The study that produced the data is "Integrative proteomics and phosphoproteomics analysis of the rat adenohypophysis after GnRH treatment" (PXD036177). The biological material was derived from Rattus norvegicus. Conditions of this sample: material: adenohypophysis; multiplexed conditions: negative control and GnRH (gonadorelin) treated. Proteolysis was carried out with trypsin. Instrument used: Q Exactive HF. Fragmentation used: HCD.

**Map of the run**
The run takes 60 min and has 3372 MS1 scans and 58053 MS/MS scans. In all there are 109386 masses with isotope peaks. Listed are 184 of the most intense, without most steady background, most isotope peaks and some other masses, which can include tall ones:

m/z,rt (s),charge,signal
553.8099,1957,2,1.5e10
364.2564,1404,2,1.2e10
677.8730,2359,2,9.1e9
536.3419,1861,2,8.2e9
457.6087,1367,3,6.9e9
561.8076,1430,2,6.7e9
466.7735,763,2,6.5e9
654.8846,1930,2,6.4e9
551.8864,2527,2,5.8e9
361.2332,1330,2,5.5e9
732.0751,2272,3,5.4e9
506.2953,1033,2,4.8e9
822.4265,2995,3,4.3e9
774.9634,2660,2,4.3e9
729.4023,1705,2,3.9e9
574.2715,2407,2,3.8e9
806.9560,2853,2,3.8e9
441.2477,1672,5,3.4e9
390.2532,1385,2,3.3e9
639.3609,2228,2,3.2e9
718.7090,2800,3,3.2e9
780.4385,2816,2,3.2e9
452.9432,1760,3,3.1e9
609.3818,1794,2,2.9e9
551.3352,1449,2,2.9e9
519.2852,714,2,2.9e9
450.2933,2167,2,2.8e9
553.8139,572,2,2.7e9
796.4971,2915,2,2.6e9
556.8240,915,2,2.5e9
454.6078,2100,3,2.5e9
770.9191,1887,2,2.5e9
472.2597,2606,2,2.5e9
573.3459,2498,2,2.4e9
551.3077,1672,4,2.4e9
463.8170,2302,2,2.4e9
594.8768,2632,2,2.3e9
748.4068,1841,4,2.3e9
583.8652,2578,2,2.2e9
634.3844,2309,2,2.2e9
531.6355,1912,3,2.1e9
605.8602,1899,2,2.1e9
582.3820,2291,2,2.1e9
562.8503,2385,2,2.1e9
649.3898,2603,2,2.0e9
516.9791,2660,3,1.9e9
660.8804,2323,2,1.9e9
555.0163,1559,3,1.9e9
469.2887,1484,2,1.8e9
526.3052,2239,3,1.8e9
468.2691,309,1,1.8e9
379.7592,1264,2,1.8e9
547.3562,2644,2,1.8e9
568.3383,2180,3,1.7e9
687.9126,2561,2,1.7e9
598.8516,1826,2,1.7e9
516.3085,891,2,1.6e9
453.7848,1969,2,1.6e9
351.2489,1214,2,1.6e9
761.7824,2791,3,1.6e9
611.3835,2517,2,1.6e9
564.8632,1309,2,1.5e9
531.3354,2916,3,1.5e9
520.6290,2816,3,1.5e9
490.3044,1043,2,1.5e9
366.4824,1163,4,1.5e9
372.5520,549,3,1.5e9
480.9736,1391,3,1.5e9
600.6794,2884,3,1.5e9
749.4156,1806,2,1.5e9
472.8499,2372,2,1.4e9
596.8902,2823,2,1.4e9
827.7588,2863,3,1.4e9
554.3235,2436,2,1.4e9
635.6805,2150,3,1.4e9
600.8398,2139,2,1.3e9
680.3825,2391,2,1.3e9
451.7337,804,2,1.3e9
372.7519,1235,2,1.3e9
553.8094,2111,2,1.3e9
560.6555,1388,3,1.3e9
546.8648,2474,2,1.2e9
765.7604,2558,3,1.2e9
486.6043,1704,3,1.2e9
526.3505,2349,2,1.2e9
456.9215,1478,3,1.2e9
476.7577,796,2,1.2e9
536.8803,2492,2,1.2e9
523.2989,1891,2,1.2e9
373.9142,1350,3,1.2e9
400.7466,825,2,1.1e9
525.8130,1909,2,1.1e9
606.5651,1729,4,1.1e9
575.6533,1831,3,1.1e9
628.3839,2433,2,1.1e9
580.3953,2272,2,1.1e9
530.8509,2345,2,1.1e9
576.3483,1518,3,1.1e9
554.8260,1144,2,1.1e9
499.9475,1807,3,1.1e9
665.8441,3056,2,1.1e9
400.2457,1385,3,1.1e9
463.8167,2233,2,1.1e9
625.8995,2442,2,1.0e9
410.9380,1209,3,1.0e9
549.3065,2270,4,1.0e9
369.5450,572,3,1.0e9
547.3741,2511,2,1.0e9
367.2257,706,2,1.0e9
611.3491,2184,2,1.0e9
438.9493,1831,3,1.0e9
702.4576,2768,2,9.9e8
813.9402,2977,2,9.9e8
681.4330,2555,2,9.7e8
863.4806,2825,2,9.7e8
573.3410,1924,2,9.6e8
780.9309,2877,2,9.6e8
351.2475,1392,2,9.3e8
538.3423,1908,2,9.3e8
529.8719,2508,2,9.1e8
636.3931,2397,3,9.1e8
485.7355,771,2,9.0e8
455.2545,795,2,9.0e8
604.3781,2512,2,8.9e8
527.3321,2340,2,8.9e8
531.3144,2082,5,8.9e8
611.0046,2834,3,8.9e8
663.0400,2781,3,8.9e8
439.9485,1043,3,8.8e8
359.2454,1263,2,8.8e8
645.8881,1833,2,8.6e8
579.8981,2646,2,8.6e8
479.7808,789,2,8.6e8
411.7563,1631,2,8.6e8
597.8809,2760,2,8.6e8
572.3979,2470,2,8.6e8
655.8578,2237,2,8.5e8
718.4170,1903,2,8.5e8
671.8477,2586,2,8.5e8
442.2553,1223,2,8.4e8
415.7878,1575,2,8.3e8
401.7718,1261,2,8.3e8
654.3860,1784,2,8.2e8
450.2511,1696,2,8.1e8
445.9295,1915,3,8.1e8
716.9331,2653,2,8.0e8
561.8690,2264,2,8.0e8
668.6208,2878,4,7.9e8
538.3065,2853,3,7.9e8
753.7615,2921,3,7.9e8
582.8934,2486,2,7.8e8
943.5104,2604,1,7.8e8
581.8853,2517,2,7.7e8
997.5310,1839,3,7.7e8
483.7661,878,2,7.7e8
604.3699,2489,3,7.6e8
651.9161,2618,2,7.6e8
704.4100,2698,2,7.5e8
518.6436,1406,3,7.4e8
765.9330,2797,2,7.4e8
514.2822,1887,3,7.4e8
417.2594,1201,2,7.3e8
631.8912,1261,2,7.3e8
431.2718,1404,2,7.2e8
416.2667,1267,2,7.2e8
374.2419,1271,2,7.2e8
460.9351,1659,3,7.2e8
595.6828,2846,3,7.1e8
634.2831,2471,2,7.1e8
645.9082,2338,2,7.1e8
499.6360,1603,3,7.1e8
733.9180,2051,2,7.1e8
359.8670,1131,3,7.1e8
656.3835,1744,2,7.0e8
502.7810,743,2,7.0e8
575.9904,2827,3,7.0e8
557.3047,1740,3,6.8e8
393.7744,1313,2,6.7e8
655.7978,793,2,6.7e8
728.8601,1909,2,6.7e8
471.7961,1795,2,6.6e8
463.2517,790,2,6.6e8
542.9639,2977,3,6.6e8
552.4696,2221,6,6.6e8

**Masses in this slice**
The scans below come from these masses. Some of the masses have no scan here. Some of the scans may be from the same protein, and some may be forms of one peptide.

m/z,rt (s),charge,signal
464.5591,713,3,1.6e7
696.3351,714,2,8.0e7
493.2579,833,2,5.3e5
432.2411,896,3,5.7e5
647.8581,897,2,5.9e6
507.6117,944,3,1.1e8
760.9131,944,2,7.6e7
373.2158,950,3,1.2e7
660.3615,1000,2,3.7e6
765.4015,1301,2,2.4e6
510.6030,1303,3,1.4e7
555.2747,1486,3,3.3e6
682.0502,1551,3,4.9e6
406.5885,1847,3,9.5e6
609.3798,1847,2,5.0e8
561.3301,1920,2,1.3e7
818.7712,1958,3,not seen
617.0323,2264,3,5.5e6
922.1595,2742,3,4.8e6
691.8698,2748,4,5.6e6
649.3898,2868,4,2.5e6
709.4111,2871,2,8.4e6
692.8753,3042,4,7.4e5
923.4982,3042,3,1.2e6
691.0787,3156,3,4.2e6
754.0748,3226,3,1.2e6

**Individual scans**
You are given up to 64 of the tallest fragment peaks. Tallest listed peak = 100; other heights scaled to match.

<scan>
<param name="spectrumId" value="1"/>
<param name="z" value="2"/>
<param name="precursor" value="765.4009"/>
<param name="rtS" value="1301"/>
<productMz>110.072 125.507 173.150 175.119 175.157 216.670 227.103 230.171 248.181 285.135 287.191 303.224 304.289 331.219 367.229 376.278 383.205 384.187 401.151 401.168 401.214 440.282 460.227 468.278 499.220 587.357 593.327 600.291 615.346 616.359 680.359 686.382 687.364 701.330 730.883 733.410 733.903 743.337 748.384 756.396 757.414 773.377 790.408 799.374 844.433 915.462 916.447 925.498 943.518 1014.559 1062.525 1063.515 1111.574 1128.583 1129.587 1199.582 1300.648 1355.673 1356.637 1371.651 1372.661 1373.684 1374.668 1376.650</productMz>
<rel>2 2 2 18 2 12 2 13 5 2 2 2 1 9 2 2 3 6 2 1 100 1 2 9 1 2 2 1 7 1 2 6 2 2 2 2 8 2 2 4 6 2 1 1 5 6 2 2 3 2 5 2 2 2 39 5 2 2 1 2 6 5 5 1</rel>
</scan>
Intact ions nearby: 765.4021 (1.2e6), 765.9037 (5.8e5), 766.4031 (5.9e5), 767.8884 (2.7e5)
Call: (tmt)-THFAASVADPER (prob. 99%)
Peak labels:
y1: 175.119
y3: 401.214
y7: 773.377
y9: 915.462
y10: 1062.525
y11: 1199.582
y11^2: 600.291
b1: 331.219
b2: 468.278
b3: 615.346
b4: 686.382
b5: 757.414
b7: 943.518
b8: 1014.559
b9: 1129.587
b11: 1355.673
y3-H2O: 383.205
y3-NH3: 384.187
y4-NH3: 499.220
b9-H2O: 1111.574
a1: 303.224
a2: 440.282
a3: 587.357
prec-H2O^2: 756.396
PE internal: 227.103
HF internal: 285.135
imm. H: 110.072
intact tag: 230.171

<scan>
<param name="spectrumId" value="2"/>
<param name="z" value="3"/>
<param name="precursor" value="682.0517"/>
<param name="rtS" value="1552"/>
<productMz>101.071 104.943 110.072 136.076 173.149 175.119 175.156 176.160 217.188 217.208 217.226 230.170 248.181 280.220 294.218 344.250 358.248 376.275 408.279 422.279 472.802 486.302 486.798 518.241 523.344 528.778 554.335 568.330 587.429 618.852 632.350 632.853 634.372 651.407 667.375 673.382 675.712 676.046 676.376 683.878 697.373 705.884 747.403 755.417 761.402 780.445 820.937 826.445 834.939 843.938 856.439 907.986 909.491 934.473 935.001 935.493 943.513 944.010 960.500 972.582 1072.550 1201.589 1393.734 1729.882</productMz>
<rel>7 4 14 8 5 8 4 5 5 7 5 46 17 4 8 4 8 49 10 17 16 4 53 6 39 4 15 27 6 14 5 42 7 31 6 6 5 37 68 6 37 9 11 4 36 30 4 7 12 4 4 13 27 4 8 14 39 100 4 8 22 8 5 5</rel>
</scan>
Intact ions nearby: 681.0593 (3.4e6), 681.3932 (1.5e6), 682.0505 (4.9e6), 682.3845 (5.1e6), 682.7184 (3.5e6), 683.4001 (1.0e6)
Call: (tmt)-K(tmt)QQEYEEQFK(tmt) (prob. 99%)
Peak labels:
y1: 376.275
y2: 523.344
y3: 651.407
y4: 780.445
y5: 909.491
y6: 1072.550
y7: 1201.589
b1: 587.429
b1^2: 294.218
b2^2: 358.248
b3^2: 422.279
b4: 972.582
b4^2: 486.798
b5^2: 568.330
b6^2: 632.853
b7: 1393.734
b7^2: 697.373
b8^2: 761.402
b9^2: 834.939
y3-NH3: 634.372
prec-H2O^3: 676.046
prec-NH3^3: 676.376
imm. Q: 101.071
imm. Y: 136.076
intact tag: 230.170

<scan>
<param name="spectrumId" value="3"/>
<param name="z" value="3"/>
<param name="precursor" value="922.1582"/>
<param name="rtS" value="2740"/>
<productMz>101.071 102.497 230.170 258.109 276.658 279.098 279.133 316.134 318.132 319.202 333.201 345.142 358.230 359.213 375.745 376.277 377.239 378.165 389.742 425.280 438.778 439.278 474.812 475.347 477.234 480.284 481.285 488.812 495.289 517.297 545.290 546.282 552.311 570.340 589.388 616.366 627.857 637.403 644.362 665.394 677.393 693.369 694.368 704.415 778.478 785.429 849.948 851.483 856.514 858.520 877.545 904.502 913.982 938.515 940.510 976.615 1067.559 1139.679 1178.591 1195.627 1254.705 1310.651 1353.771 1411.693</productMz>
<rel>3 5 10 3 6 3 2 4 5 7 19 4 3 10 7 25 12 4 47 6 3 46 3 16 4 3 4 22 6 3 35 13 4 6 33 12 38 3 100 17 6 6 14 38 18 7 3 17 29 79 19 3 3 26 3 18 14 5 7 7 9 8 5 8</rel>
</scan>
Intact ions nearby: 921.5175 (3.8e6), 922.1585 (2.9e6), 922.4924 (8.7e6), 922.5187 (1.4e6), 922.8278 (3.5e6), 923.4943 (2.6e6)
Call: (tmt)-GAHGIIVVYDVTDQESFN(deam)NVK(tmt) (prob. 98%)
Peak labels:
y1: 376.277
y2: 475.347
y3: 589.388
y4: 704.415
y5: 851.483
y6: 938.515
y7: 1067.559
y8: 1195.627
y9: 1310.651
y10: 1411.693
b2: 358.230
b3: 495.289
b4: 552.311
b4^2: 276.658
b5: 665.394
b5^2: 333.201
b6: 778.478
b6^2: 389.742
b7: 877.545
b7^2: 439.278
b8: 976.615
b8^2: 488.812
b9: 1139.679
b9^2: 570.340
b10: 1254.705
b10^2: 627.857
b11: 1353.771
b11^2: 677.393
b13^2: 785.429
b15^2: 913.982
y8-NH3: 1178.591
a5: 637.403
QE internal: 258.109
YD internal: 279.098
TDQ internal: 345.142
VYD internal: 378.165
VVYD internal: 477.234
imm. Q: 101.071
intact tag: 230.170

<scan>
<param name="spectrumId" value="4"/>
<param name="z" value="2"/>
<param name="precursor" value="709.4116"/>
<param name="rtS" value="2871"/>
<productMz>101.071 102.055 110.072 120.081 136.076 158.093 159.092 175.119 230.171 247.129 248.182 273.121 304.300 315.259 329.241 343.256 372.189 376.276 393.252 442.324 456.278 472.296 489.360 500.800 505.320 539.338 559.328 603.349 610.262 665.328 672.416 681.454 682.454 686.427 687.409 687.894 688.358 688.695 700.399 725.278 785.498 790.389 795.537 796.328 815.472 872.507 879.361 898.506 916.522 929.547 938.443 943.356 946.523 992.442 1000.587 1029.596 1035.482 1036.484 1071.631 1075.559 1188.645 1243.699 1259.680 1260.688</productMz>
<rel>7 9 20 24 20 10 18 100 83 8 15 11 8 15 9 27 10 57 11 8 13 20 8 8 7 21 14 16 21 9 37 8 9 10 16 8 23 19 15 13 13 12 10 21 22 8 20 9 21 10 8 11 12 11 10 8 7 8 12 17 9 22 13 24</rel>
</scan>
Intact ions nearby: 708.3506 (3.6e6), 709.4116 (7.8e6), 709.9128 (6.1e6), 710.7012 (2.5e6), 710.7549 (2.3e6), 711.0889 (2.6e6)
Call: (tmt)-LETLETIVDR (prob. 99%)
Peak labels:
y1: 175.119
y5: 603.349
y8: 946.523
y9: 1075.559
b1: 343.256
b2: 472.296
b4: 686.427
b5: 815.472
b6: 916.522
b7: 1029.596
b9: 1243.699
y1-NH3: 158.093
y2-NH3: 273.121
y3-NH3: 372.189
b6-H2O: 898.506
a1: 315.259
prec-H2O^2: 700.399
imm. E: 102.055
intact tag: 230.171

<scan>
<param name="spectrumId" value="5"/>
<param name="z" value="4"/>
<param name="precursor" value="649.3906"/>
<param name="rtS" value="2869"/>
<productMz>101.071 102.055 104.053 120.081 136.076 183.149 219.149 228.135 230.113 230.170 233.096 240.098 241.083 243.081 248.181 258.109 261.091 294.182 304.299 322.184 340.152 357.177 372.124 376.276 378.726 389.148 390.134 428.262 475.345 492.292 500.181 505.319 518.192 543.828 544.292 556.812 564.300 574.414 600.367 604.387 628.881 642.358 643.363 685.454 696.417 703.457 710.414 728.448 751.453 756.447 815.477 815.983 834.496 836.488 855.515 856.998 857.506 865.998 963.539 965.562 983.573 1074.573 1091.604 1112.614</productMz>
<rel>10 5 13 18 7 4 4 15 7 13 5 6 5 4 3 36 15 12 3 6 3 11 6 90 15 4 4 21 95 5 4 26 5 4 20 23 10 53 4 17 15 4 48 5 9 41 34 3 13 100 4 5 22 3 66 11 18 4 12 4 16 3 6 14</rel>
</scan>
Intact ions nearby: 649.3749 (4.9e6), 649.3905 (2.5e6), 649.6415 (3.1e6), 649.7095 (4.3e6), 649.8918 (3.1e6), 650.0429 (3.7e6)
Call: (tmt)-K(tmt)HSQFIGYPITLFVEK(tmt) (prob. 99%)
Peak labels:
y1: 376.276
y2: 505.319
y3: 604.387
y4: 751.453
b5^2: 543.828
b6^2: 600.367
b7^2: 628.881
b8^2: 710.414
b10^2: 815.477
b11^2: 865.998
y3-NH3^2: 294.182
b11-H2O^2: 856.998
imm. Q: 101.071
imm. E: 102.055
imm. F: 120.081
imm. Y: 136.076
intact tag: 230.170
b10^2+i: 815.983
b11-H2O^2+i: 857.506
Probably mixed in: (tmt)-AQDVLVQEMEVVK(tmt) (3+, m/z 649.38): y2 475.345, b3 544.292, y3 574.414, b4 643.363, y4 703.457, b5 756.447, y5 834.496, b6 855.515, y6 963.539, b7 983.573, y7 1091.604, b8 1112.614

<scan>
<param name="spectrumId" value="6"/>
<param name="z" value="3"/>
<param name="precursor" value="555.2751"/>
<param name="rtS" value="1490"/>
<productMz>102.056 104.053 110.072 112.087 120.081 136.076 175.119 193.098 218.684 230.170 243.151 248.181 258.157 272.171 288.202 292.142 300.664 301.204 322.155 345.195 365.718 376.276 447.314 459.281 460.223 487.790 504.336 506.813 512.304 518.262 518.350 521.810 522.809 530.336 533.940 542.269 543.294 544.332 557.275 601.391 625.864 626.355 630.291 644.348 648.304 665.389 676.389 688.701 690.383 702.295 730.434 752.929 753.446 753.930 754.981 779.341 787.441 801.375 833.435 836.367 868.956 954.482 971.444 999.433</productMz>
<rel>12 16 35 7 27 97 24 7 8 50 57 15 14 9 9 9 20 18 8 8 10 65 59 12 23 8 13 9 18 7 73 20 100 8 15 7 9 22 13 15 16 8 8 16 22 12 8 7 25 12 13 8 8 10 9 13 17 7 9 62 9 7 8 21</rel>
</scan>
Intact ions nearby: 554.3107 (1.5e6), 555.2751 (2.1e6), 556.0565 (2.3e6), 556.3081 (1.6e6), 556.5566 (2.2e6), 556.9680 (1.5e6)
Call: (tmt)-DN(deam)STMGYM(ox)AAK(tmt) (prob. 99%)
Peak labels:
y1: 376.276
y2: 447.314
y3: 518.350
y4: 665.389
b1: 345.195
b2: 460.223
b4: 648.304
b5: 779.341
b6: 836.367
b7: 999.433
y4-CH4SO: 601.391
b4-H2O: 630.291
prec-CH4SO^3: 533.940
imm. M: 104.053
imm. Y: 136.076
intact tag: 230.170

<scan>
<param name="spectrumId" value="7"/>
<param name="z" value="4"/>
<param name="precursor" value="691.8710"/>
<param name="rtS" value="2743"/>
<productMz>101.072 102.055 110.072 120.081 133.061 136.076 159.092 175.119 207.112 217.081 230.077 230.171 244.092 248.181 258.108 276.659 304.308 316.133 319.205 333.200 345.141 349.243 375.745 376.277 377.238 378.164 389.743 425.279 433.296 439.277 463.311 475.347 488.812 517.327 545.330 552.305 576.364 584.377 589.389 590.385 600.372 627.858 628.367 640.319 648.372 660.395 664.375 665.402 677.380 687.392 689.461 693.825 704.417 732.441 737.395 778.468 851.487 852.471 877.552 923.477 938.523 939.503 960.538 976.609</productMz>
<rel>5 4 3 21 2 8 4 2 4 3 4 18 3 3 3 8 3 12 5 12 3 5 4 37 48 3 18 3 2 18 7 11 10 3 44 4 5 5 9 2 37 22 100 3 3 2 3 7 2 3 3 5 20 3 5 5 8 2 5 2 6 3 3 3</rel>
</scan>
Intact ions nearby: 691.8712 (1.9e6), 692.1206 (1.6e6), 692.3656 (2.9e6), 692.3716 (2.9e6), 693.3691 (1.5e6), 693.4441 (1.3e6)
Same neutral mass as scan 3, in a different charge state and at about the same time. Recurring here: scan 3's b8^2, b10^2, y1, y2, y3, y4, y5 and y6.
Call: (tmt)-GAHGIIVVYDVTDQESFN(deam)NVK(tmt) (prob. 95%)
Peak labels:
y1: 376.277
y2: 475.347
y3: 589.389
y4: 704.417
y5: 851.487
y6: 938.523
b4: 552.305
b4^2: 276.659
b5: 665.402
b5^2: 333.200
b6: 778.468
b6^2: 389.743
b7: 877.552
b7^2: 439.277
b8: 976.609
b8^2: 488.812
b10^2: 627.858
y4-NH3: 687.392
TDQ internal: 345.141
VYD internal: 378.164
imm. Q: 101.072
imm. E: 102.055
imm. H: 110.072
imm. F: 120.081
imm. Y: 136.076
intact tag: 230.171

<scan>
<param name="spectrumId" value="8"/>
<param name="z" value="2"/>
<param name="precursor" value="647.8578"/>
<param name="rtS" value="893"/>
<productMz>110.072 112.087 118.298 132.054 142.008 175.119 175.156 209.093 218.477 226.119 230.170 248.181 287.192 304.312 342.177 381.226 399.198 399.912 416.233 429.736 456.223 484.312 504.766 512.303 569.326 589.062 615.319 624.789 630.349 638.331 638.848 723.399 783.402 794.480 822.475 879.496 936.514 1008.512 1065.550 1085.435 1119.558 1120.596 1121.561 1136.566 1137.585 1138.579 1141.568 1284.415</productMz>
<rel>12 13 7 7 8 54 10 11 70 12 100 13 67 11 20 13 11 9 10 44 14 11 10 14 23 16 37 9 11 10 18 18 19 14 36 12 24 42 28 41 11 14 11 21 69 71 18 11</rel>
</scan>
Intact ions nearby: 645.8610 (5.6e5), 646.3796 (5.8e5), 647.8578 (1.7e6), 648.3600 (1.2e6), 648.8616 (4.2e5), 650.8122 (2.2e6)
Call: (tmt)-GPGAGPGVGGPSR (prob. 99%)
Peak labels:
y1: 175.119
y9: 783.402
y12: 1008.512
y12^2: 504.766
b1: 287.192
b4: 512.303
b5: 569.326
b7: 723.399
b8: 822.475
b9: 879.496
b10: 936.514
b12: 1120.596
y3-NH3: 342.177
y4-NH3: 399.198
y5-NH3: 456.223
a4: 484.312
prec-H2O^2: 638.848
PGA internal: 226.119
imm. R-NH3: 112.087
intact tag: 230.170

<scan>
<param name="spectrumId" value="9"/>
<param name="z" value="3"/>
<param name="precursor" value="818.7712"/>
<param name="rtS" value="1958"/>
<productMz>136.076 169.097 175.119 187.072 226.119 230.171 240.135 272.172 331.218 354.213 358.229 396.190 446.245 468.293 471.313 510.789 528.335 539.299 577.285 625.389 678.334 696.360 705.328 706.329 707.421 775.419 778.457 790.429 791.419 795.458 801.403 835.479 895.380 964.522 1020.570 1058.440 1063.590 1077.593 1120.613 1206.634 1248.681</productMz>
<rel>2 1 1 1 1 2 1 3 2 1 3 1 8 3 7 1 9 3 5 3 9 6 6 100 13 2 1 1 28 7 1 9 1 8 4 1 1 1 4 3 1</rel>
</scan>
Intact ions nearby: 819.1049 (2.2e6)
Call: (tmt)-GAIGPP(ox)GPQGEQGVEGAPAAPVPR (prob. 75%)
Peak labels:
y1: 175.119
y2: 272.172
y4: 468.293
y7: 707.421
y7^2: 354.213
y8: 778.457
y9: 835.479
y10: 964.522
y11: 1063.590
y12: 1120.613
y13: 1248.681
b2: 358.229
b3: 471.313
b4: 528.335
b5: 625.389
b7: 795.458
b9: 1020.570
b10: 1077.593
b11: 1206.634
GAP internal: 226.119
APA internal: 240.135
P(ox)GPQ internal: 396.190
intact tag: 230.171

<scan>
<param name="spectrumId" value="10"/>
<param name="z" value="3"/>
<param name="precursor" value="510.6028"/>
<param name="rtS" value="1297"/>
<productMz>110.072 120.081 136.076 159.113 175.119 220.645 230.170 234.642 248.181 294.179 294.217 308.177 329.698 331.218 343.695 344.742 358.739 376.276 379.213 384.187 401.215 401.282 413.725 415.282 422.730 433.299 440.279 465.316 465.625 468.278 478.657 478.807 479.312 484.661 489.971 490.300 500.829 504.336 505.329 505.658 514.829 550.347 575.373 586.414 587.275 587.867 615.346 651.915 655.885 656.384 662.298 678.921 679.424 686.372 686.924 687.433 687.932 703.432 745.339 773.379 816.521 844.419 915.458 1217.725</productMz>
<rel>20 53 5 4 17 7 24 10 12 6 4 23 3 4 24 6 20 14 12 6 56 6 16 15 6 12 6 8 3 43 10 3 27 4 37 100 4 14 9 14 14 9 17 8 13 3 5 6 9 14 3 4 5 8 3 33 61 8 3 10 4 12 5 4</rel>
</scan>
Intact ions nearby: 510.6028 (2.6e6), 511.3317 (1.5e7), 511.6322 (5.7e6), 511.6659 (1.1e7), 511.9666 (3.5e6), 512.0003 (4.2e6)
Same neutral mass as scan 1, at another charge and at about the same time. Recurring here: that scan's b1, b2, b3, y1, y3, y7 and y9.
Call: (tmt)-THFAASVADPER (prob. 99%)
Peak labels:
y1: 175.119
y3: 401.215
y5: 587.275
y7: 773.379
y8: 844.419
y9: 915.458
b1: 331.218
b2: 468.278
b2^2: 234.642
b3: 615.346
b3^2: 308.177
b4^2: 343.695
b5^2: 379.213
b6^2: 422.730
y3-NH3: 384.187
b6-H2O^2: 413.725
a2: 440.279
imm. H: 110.072
imm. F: 120.081
intact tag: 230.170

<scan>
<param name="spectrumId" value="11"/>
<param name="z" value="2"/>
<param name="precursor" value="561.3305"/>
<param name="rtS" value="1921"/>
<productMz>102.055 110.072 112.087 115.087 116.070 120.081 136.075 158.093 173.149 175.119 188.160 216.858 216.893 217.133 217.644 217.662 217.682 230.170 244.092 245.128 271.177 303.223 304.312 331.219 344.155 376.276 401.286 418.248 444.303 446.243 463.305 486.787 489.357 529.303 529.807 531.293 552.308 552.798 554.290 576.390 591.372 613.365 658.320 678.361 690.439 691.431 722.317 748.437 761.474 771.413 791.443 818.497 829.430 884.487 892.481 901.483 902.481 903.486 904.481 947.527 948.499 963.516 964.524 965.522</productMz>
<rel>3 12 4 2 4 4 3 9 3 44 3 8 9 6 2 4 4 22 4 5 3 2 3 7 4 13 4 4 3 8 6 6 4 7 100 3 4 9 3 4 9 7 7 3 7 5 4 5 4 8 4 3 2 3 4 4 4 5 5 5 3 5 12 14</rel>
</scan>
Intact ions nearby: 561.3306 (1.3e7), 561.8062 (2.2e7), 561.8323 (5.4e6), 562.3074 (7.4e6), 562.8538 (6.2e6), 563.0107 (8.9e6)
Call: (tmt)-TLFVAGER (prob. 99%)
Peak labels:
y1: 175.119
y5: 531.293
y6: 678.361
y7: 791.443
b1: 331.219
b2: 444.303
b3: 591.372
b4: 690.439
b5: 761.474
b6: 818.497
b7: 947.527
y1-NH3: 158.093
y3-NH3: 344.155
a1: 303.223
imm. E: 102.055
imm. R-NH3: 112.087
imm. F: 120.081
intact tag: 230.170

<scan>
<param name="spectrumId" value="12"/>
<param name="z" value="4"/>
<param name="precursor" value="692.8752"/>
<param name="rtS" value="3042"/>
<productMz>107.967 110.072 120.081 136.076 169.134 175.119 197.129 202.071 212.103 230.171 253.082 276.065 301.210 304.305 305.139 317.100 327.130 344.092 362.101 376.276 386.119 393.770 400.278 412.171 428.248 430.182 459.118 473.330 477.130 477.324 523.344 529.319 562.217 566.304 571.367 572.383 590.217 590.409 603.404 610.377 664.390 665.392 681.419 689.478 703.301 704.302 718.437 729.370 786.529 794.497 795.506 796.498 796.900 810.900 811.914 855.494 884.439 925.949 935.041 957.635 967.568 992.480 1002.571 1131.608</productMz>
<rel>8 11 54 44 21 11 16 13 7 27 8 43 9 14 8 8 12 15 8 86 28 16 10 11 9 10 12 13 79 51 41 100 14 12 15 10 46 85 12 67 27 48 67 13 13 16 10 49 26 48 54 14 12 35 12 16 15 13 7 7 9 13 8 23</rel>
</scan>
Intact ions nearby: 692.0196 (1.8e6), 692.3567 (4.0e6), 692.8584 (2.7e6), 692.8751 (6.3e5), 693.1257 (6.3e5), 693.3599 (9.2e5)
Call: (tmt)-VLEFHFEPNDYFTNPVLTK(tmt) (prob. 99%)
Peak labels:
y1: 376.276
y2: 477.324
y3: 590.409
y4: 689.478
y5: 786.529
y5^2: 393.770
b3: 571.367
b4: 718.437
b5: 855.494
b5^2: 428.248
b6: 1002.571
b7: 1131.608
b7^2: 566.304
b10^2: 729.370
b11^2: 810.900
b12^2: 884.439
b13-H2O^2: 925.949
PND internal: 327.130
imm. H: 110.072
imm. F: 120.081
imm. Y: 136.076
intact tag: 230.171

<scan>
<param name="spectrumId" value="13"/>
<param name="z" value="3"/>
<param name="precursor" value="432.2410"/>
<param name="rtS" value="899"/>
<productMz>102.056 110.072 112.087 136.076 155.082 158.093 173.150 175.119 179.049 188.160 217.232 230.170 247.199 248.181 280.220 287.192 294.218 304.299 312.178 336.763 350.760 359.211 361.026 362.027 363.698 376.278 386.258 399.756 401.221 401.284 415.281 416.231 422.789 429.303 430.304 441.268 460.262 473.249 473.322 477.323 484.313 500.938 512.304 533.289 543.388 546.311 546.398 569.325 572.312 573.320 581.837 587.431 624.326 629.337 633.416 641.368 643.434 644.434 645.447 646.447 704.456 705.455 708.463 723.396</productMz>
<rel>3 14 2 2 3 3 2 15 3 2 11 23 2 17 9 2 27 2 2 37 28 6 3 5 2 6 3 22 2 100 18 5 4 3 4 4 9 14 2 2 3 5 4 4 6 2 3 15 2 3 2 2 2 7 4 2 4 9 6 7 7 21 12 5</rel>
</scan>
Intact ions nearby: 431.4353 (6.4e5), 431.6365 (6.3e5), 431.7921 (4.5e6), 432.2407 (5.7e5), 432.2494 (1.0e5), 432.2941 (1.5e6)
The same neutral mass as scan 8, at another charge and at about the same time. Recurring here: scan 8's b1, b4, b5, b7 and y1.
Call: (tmt)-GPGAGPGVGGPSR (prob. 90%)
Peak labels:
y1: 175.119
y4: 416.231
y5: 473.249
y6: 572.312
y7: 629.337
y8^2: 363.698
b1: 287.192
b3: 441.268
b4: 512.304
b5: 569.325
b7: 723.396
y1-NH3: 158.093
a4: 484.313
imm. R-NH3: 112.087
intact tag: 230.170

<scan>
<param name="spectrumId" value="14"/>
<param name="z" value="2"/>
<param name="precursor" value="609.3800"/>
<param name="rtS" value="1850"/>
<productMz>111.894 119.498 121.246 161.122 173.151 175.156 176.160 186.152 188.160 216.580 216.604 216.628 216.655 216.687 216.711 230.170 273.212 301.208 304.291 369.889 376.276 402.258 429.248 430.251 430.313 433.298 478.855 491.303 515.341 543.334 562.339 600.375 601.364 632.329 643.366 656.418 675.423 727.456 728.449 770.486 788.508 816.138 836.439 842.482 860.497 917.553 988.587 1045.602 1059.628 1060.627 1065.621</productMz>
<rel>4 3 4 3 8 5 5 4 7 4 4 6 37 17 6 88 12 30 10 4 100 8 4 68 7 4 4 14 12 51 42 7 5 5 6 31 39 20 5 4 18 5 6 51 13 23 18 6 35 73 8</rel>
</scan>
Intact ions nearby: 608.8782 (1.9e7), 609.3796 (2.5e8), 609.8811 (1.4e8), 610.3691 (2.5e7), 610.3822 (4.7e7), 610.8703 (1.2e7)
Call: (tmt)-AEIIADK(tmt) (prob. 99%)
Peak labels:
y1: 376.276
y2: 491.303
y3: 562.339
y4: 675.423
y5: 788.508
y6: 917.553
b1: 301.208
b2: 430.251
b3: 543.334
b4: 656.418
b5: 727.456
b6: 842.482
a1: 273.212
a2: 402.258
a3: 515.341
prec-H2O^2: 600.375
intact tag: 230.170

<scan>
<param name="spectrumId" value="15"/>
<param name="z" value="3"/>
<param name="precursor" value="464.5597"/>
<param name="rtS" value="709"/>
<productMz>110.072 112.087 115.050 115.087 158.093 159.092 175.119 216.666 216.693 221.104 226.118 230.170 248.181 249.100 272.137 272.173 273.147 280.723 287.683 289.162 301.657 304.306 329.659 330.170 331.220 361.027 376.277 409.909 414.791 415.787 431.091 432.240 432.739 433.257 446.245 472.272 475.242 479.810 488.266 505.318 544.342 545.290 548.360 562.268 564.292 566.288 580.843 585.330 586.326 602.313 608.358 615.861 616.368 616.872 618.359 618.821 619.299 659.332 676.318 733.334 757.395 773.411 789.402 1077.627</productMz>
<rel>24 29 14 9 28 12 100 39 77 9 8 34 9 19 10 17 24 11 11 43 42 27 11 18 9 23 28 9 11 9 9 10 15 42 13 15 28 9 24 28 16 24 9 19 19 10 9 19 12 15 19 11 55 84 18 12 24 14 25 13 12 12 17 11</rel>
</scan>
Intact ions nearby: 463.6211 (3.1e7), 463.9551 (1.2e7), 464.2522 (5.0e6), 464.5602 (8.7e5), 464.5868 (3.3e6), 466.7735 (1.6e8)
Call: (tmt)-SGGGGGGGGGSWGGR (prob. 99%)
Peak labels:
y1: 175.119
y3: 289.162
y4: 475.242
y5: 562.268
y6: 619.299
y7: 676.318
y8: 733.334
b4: 488.266
b5: 545.290
b6: 602.313
b7: 659.332
y1-NH3: 158.093
y3-NH3: 272.137
y7-H2O^2: 329.659
imm. R-NH3: 112.087
imm. W: 159.092
intact tag: 230.170

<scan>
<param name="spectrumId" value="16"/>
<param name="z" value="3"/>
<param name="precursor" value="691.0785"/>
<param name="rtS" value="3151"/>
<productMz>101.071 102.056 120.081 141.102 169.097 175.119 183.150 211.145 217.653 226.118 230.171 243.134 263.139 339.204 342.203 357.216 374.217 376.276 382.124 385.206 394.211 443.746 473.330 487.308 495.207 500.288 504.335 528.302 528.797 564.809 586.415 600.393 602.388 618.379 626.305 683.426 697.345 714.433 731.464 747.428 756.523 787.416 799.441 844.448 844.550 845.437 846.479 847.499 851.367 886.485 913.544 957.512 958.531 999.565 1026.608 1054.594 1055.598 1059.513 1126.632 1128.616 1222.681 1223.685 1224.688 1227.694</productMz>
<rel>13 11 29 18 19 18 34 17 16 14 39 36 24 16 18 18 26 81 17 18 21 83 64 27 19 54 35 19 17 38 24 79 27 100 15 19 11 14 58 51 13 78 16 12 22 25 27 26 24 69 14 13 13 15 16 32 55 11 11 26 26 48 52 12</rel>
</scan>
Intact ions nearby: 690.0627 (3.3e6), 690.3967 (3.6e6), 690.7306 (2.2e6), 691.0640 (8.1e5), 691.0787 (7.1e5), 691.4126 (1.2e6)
Call: (tmt)-VADGSQVLEVLLNQK(tmt) (prob. 99%)
Peak labels:
y1: 376.276
y2: 504.335
y3: 618.379
y4: 731.464
y5: 844.550
b6: 787.416
b7: 886.485
b8: 999.565
b9: 1128.616
y4-NH3: 714.433
a3: 487.308
VLE internal: 342.203
imm. Q: 101.071
imm. E: 102.056
intact tag: 230.171

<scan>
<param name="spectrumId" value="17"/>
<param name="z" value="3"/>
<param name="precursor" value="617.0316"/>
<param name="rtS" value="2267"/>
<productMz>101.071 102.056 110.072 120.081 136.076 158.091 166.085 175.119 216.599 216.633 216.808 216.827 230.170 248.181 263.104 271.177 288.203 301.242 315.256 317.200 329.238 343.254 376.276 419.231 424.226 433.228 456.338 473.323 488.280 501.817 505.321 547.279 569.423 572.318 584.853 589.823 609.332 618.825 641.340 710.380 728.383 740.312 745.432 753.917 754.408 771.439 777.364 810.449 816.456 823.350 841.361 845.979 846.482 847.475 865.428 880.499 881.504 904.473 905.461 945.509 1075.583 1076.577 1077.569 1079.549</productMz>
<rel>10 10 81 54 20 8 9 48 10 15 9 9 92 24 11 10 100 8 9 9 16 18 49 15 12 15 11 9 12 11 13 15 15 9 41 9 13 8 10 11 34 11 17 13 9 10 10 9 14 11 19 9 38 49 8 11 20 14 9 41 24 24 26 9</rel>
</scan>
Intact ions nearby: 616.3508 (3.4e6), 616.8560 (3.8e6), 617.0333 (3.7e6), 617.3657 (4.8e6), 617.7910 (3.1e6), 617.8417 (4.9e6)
Call: (tmt)-LLIYNRPNMEK(tmt) (prob. 90%)
Peak labels:
y1: 376.276
y2: 505.321
y5^2: 424.226
y10^2: 753.917
b1: 343.254
b2: 456.338
b3: 569.423
b6^2: 501.817
a1: 315.256
imm. E: 102.056
imm. Y: 136.076
intact tag: 230.170

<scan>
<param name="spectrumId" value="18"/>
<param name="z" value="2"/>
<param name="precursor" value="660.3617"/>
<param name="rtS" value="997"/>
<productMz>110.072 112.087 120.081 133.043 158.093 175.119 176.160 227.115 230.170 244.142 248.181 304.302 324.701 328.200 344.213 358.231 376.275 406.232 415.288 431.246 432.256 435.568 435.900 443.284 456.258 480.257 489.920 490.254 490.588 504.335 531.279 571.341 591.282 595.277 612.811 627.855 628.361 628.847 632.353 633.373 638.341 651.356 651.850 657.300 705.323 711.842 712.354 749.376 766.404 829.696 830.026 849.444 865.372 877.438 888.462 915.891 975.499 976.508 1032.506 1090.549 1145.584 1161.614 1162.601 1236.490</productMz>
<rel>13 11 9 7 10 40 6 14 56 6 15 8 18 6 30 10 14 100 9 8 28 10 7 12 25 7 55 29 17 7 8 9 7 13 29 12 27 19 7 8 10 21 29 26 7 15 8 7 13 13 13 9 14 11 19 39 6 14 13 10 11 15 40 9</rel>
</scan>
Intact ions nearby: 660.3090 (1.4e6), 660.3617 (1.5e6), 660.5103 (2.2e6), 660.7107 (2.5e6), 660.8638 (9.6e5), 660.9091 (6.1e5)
Call: (tmt)-NVQTSESGLR (prob. 99%)
Peak labels:
y1: 175.119
y4: 432.256
y7: 749.376
y8: 877.438
y9: 976.508
b1: 344.213
b2: 443.284
b3: 571.341
b6: 888.462
b7: 975.499
b8: 1032.506
y1-NH3: 158.093
y3-NH3: 328.200
a2: 415.288
prec-H2O^2: 651.356
prec-NH3^2: 651.850
imm. R-NH3: 112.087
intact tag: 230.170

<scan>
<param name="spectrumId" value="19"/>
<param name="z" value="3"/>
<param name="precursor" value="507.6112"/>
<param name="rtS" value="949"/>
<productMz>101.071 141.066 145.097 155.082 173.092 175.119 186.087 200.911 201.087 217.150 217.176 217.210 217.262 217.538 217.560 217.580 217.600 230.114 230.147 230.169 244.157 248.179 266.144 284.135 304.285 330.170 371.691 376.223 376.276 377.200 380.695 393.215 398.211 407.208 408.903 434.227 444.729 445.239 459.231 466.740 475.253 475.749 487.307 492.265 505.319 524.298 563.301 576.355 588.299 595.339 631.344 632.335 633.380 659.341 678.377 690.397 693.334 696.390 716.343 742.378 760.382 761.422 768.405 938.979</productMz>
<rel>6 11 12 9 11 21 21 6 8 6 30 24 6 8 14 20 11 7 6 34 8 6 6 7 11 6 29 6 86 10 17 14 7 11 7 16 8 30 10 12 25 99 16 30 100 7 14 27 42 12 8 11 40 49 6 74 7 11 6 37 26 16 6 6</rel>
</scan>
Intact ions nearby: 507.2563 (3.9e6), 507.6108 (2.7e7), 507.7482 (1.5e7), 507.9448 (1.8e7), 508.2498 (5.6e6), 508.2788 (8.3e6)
Call: (tmt)-M(ox)GPGATAGGAEK(tmt) (prob. 99%)
Peak labels:
y1: 376.276
y2: 505.319
y3: 576.355
y4: 633.380
y5: 690.397
y6: 761.422
b1: 377.200
b2: 434.227
b4: 588.299
b5: 659.341
b6: 760.382
y2-H2O: 487.307
y2-H2O^2: 244.157
b5-CH4SO: 595.339
b6-CH4SO: 696.390
b6-H2O: 742.378
a5: 631.344
AT-CO internal: 145.097
GP internal: 155.082
AT internal: 173.092
AGG internal: 186.087
AE internal: 201.087
GAT internal: 230.114
intact tag: 230.169

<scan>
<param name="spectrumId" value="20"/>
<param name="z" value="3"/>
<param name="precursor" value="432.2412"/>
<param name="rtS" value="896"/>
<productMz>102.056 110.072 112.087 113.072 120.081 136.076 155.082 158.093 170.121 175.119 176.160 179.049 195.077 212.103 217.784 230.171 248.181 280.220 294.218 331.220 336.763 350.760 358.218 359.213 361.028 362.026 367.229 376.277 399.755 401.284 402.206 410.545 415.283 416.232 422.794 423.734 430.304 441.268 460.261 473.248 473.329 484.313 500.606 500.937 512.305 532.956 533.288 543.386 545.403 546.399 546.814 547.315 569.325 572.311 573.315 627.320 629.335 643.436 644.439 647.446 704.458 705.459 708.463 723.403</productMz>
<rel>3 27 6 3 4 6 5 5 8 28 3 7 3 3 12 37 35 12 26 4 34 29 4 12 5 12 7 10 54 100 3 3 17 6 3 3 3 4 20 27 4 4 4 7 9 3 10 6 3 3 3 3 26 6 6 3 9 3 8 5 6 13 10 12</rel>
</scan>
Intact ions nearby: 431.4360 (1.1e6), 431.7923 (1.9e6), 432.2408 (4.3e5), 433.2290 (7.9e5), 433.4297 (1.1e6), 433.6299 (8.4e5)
The same precursor as scan 13 and at about the same time. Recurring here: scan 13's b4, b5, b7, y1, y4, y5, y6 and y7.
Call: (tmt)-GPGAGPGVGGPSR (prob. 99%)
Peak labels:
y1: 175.119
y4: 416.232
y5: 473.248
y6: 572.311
y7: 629.335
b3: 441.268
b4: 512.305
b5: 569.325
b7: 723.403
y1-NH3: 158.093
a4: 484.313
imm. R-NH3: 112.087
intact tag: 230.171

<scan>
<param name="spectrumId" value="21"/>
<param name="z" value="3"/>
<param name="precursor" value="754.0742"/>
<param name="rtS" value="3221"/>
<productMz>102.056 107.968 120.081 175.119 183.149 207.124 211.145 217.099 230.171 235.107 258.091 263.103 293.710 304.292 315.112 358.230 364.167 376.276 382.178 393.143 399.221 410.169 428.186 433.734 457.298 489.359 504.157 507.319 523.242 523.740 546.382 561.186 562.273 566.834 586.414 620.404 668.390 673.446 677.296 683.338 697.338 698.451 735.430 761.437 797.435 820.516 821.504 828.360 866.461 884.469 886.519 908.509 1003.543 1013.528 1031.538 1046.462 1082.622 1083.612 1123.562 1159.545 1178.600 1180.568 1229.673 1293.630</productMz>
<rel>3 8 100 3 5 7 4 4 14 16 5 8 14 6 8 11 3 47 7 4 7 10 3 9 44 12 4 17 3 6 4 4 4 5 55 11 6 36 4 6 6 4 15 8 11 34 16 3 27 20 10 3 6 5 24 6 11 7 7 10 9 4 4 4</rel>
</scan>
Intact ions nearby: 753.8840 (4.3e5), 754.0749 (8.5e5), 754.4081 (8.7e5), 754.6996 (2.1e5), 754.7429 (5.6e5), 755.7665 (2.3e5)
Call: (tmt)-QVPNESFFN(deam)FFSPLK(tmt) (prob. 98%)
Peak labels:
y1: 376.276
y2: 489.359
y3: 586.414
y3^2: 293.710
y4: 673.446
y5: 820.516
y8: 1229.673
b1: 358.230
b2: 457.298
b4: 668.390
b5: 797.435
b6: 884.469
b7: 1031.538
b8: 1178.600
b9: 1293.630
b6-H2O: 866.461
b7-H2O: 1013.528
a7: 1003.543
PL-CO internal: 183.149
PL internal: 211.145
SF-H2O internal: 217.099
SF internal: 235.107
FN(deam) internal: 263.103
SFF-H2O internal: 364.167
SFF internal: 382.178
FFN(deam) internal: 410.169
imm. E: 102.056
imm. F: 120.081
intact tag: 230.171

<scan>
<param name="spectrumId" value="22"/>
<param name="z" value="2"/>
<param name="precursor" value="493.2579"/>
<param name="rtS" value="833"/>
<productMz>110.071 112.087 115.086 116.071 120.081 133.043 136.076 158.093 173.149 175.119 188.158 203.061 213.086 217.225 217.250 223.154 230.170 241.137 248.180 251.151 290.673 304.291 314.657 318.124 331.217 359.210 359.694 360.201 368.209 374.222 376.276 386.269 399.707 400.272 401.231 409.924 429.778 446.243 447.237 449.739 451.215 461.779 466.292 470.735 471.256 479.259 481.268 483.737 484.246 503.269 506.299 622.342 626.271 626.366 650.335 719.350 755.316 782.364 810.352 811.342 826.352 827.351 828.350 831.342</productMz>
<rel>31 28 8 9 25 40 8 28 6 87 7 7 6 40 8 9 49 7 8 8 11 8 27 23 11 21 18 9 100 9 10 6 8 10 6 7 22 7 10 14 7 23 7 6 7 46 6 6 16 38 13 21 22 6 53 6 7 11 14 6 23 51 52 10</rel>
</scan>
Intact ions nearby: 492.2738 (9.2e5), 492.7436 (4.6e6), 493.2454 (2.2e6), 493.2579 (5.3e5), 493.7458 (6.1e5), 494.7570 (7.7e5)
Call: no peptide assigned

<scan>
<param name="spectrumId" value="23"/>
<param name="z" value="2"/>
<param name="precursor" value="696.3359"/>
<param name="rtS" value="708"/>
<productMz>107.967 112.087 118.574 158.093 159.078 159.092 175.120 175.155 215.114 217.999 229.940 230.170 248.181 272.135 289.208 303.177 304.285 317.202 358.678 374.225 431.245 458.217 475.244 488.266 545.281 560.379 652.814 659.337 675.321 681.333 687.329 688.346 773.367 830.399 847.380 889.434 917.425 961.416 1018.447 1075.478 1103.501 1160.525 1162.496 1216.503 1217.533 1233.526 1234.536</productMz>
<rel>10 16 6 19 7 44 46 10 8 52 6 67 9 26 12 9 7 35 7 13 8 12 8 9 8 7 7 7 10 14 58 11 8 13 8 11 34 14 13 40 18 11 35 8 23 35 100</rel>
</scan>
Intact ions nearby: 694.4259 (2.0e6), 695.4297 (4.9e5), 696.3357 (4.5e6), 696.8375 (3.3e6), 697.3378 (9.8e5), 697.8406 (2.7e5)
The same neutral mass as scan 15, in a different charge state and at about the same time. Recurring here: that scan's b4, b5, b7, y1 and y4.
Call: (tmt)-SGGGGGGGGGSWGGR (prob. 99%)
Peak labels:
y1: 175.120
y4: 475.244
y10: 847.380
y12: 961.416
y13: 1018.447
y14: 1075.478
b1: 317.202
b2: 374.225
b3: 431.245
b4: 488.266
b5: 545.281
b7: 659.337
b9: 773.367
b10: 830.399
b11: 917.425
b12: 1103.501
b13: 1160.525
b14: 1217.533
y1-NH3: 158.093
y2-NH3: 215.114
y3-NH3: 272.135
y4-NH3: 458.217
a1: 289.208
a11: 889.434
prec-H2O^2: 687.329
imm. R-NH3: 112.087
imm. W: 159.092
intact tag: 230.170

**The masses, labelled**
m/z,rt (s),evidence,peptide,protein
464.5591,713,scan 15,(tmt)-SGGGGGGGGGSWGGR,Hnrnpa0
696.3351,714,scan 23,(tmt)-SGGGGGGGGGSWGGR,Hnrnpa0
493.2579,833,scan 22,unlabelled,-
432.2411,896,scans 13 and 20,(tmt)-GPGAGPGVGGPSR,Emilin1
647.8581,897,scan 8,(tmt)-GPGAGPGVGGPSR,Emilin1
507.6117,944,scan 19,(tmt)-M(ox)GPGATAGGAEK(tmt),Rab1A
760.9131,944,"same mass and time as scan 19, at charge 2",(tmt)-M(ox)GPGATAGGAEK(tmt),Rab1A
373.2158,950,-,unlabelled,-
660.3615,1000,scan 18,(tmt)-NVQTSESGLR,Hnrnpa0
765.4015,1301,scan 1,(tmt)-THFAASVADPER,Acss3
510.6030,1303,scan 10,(tmt)-THFAASVADPER,Acss3
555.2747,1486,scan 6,(tmt)-DN(deam)STMGYM(ox)AAK(tmt),Hsp90aa1
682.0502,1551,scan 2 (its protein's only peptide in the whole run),(tmt)-K(tmt)QQEYEEQFK(tmt),Psme3ip1 (rests on one peptide)
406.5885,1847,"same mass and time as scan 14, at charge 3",(tmt)-AEIIADK(tmt),Hnrnpa0
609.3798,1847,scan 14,(tmt)-AEIIADK(tmt),Hnrnpa0
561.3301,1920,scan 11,(tmt)-TLFVAGER,Acss3
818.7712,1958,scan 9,(tmt)-GAIGPP(ox)GPQGEQGVEGAPAAPVPR (uncertain),"Emilin1, if the peptide is right"
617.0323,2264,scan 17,(tmt)-LLIYNRPNMEK(tmt),Acss3
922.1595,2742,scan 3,(tmt)-GAHGIIVVYDVTDQESFN(deam)NVK(tmt),Rab1A
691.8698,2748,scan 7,(tmt)-GAHGIIVVYDVTDQESFN(deam)NVK(tmt),Rab1A
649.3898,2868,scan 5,(tmt)-K(tmt)HSQFIGYPITLFVEK(tmt),Hsp90aa1
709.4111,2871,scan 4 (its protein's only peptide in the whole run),(tmt)-LETLETIVDR,Prkag2 (rests on one peptide)
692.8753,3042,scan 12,(tmt)-VLEFHFEPNDYFTNPVLTK(tmt),Nap1l4
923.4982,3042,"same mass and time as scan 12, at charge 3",(tmt)-VLEFHFEPNDYFTNPVLTK(tmt),Nap1l4
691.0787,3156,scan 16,(tmt)-VADGSQVLEVLLNQK(tmt),Susd2
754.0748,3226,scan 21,(tmt)-QVPNESFFN(deam)FFSPLK(tmt),Nap1l4

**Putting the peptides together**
- Scans 1, 10, 11 and 17: 3 peptides of Acyl-CoA synthetase short-chain family member 3, mitochondrial (Acss3, A0A0G2K047). These scans cover residues 60-71, 248-258 and 416-423 of its 683 residues.
- Scans 3, 7 and 19: 2 peptides of Ras-related protein Rab-1A (Rab1A, Q6NYB7). These scans cover residues 83-103 and 176-187 of its 205 residues.
- Scans 5 and 6: 2 peptides of Heat shock protein HSP 90-alpha (Hsp90aa1, P82995). These scans cover residues 209-224 and 622-632 of its 733 residues.
- Scans 12 and 21: 2 peptides of Nucleosome assembly protein 1-like 4 (Nap1l4, Q5U2Z3). These scans cover residues 205-223 and 283-297 of its 386 residues.
- Scans 14, 15, 18 and 23: 3 peptides of Heterogeneous nuclear ribonucleoprotein A0 (Hnrnpa0, A0ABK0LU98). These scans cover residues 15-24, 127-133 and 270-284 of its 307 residues.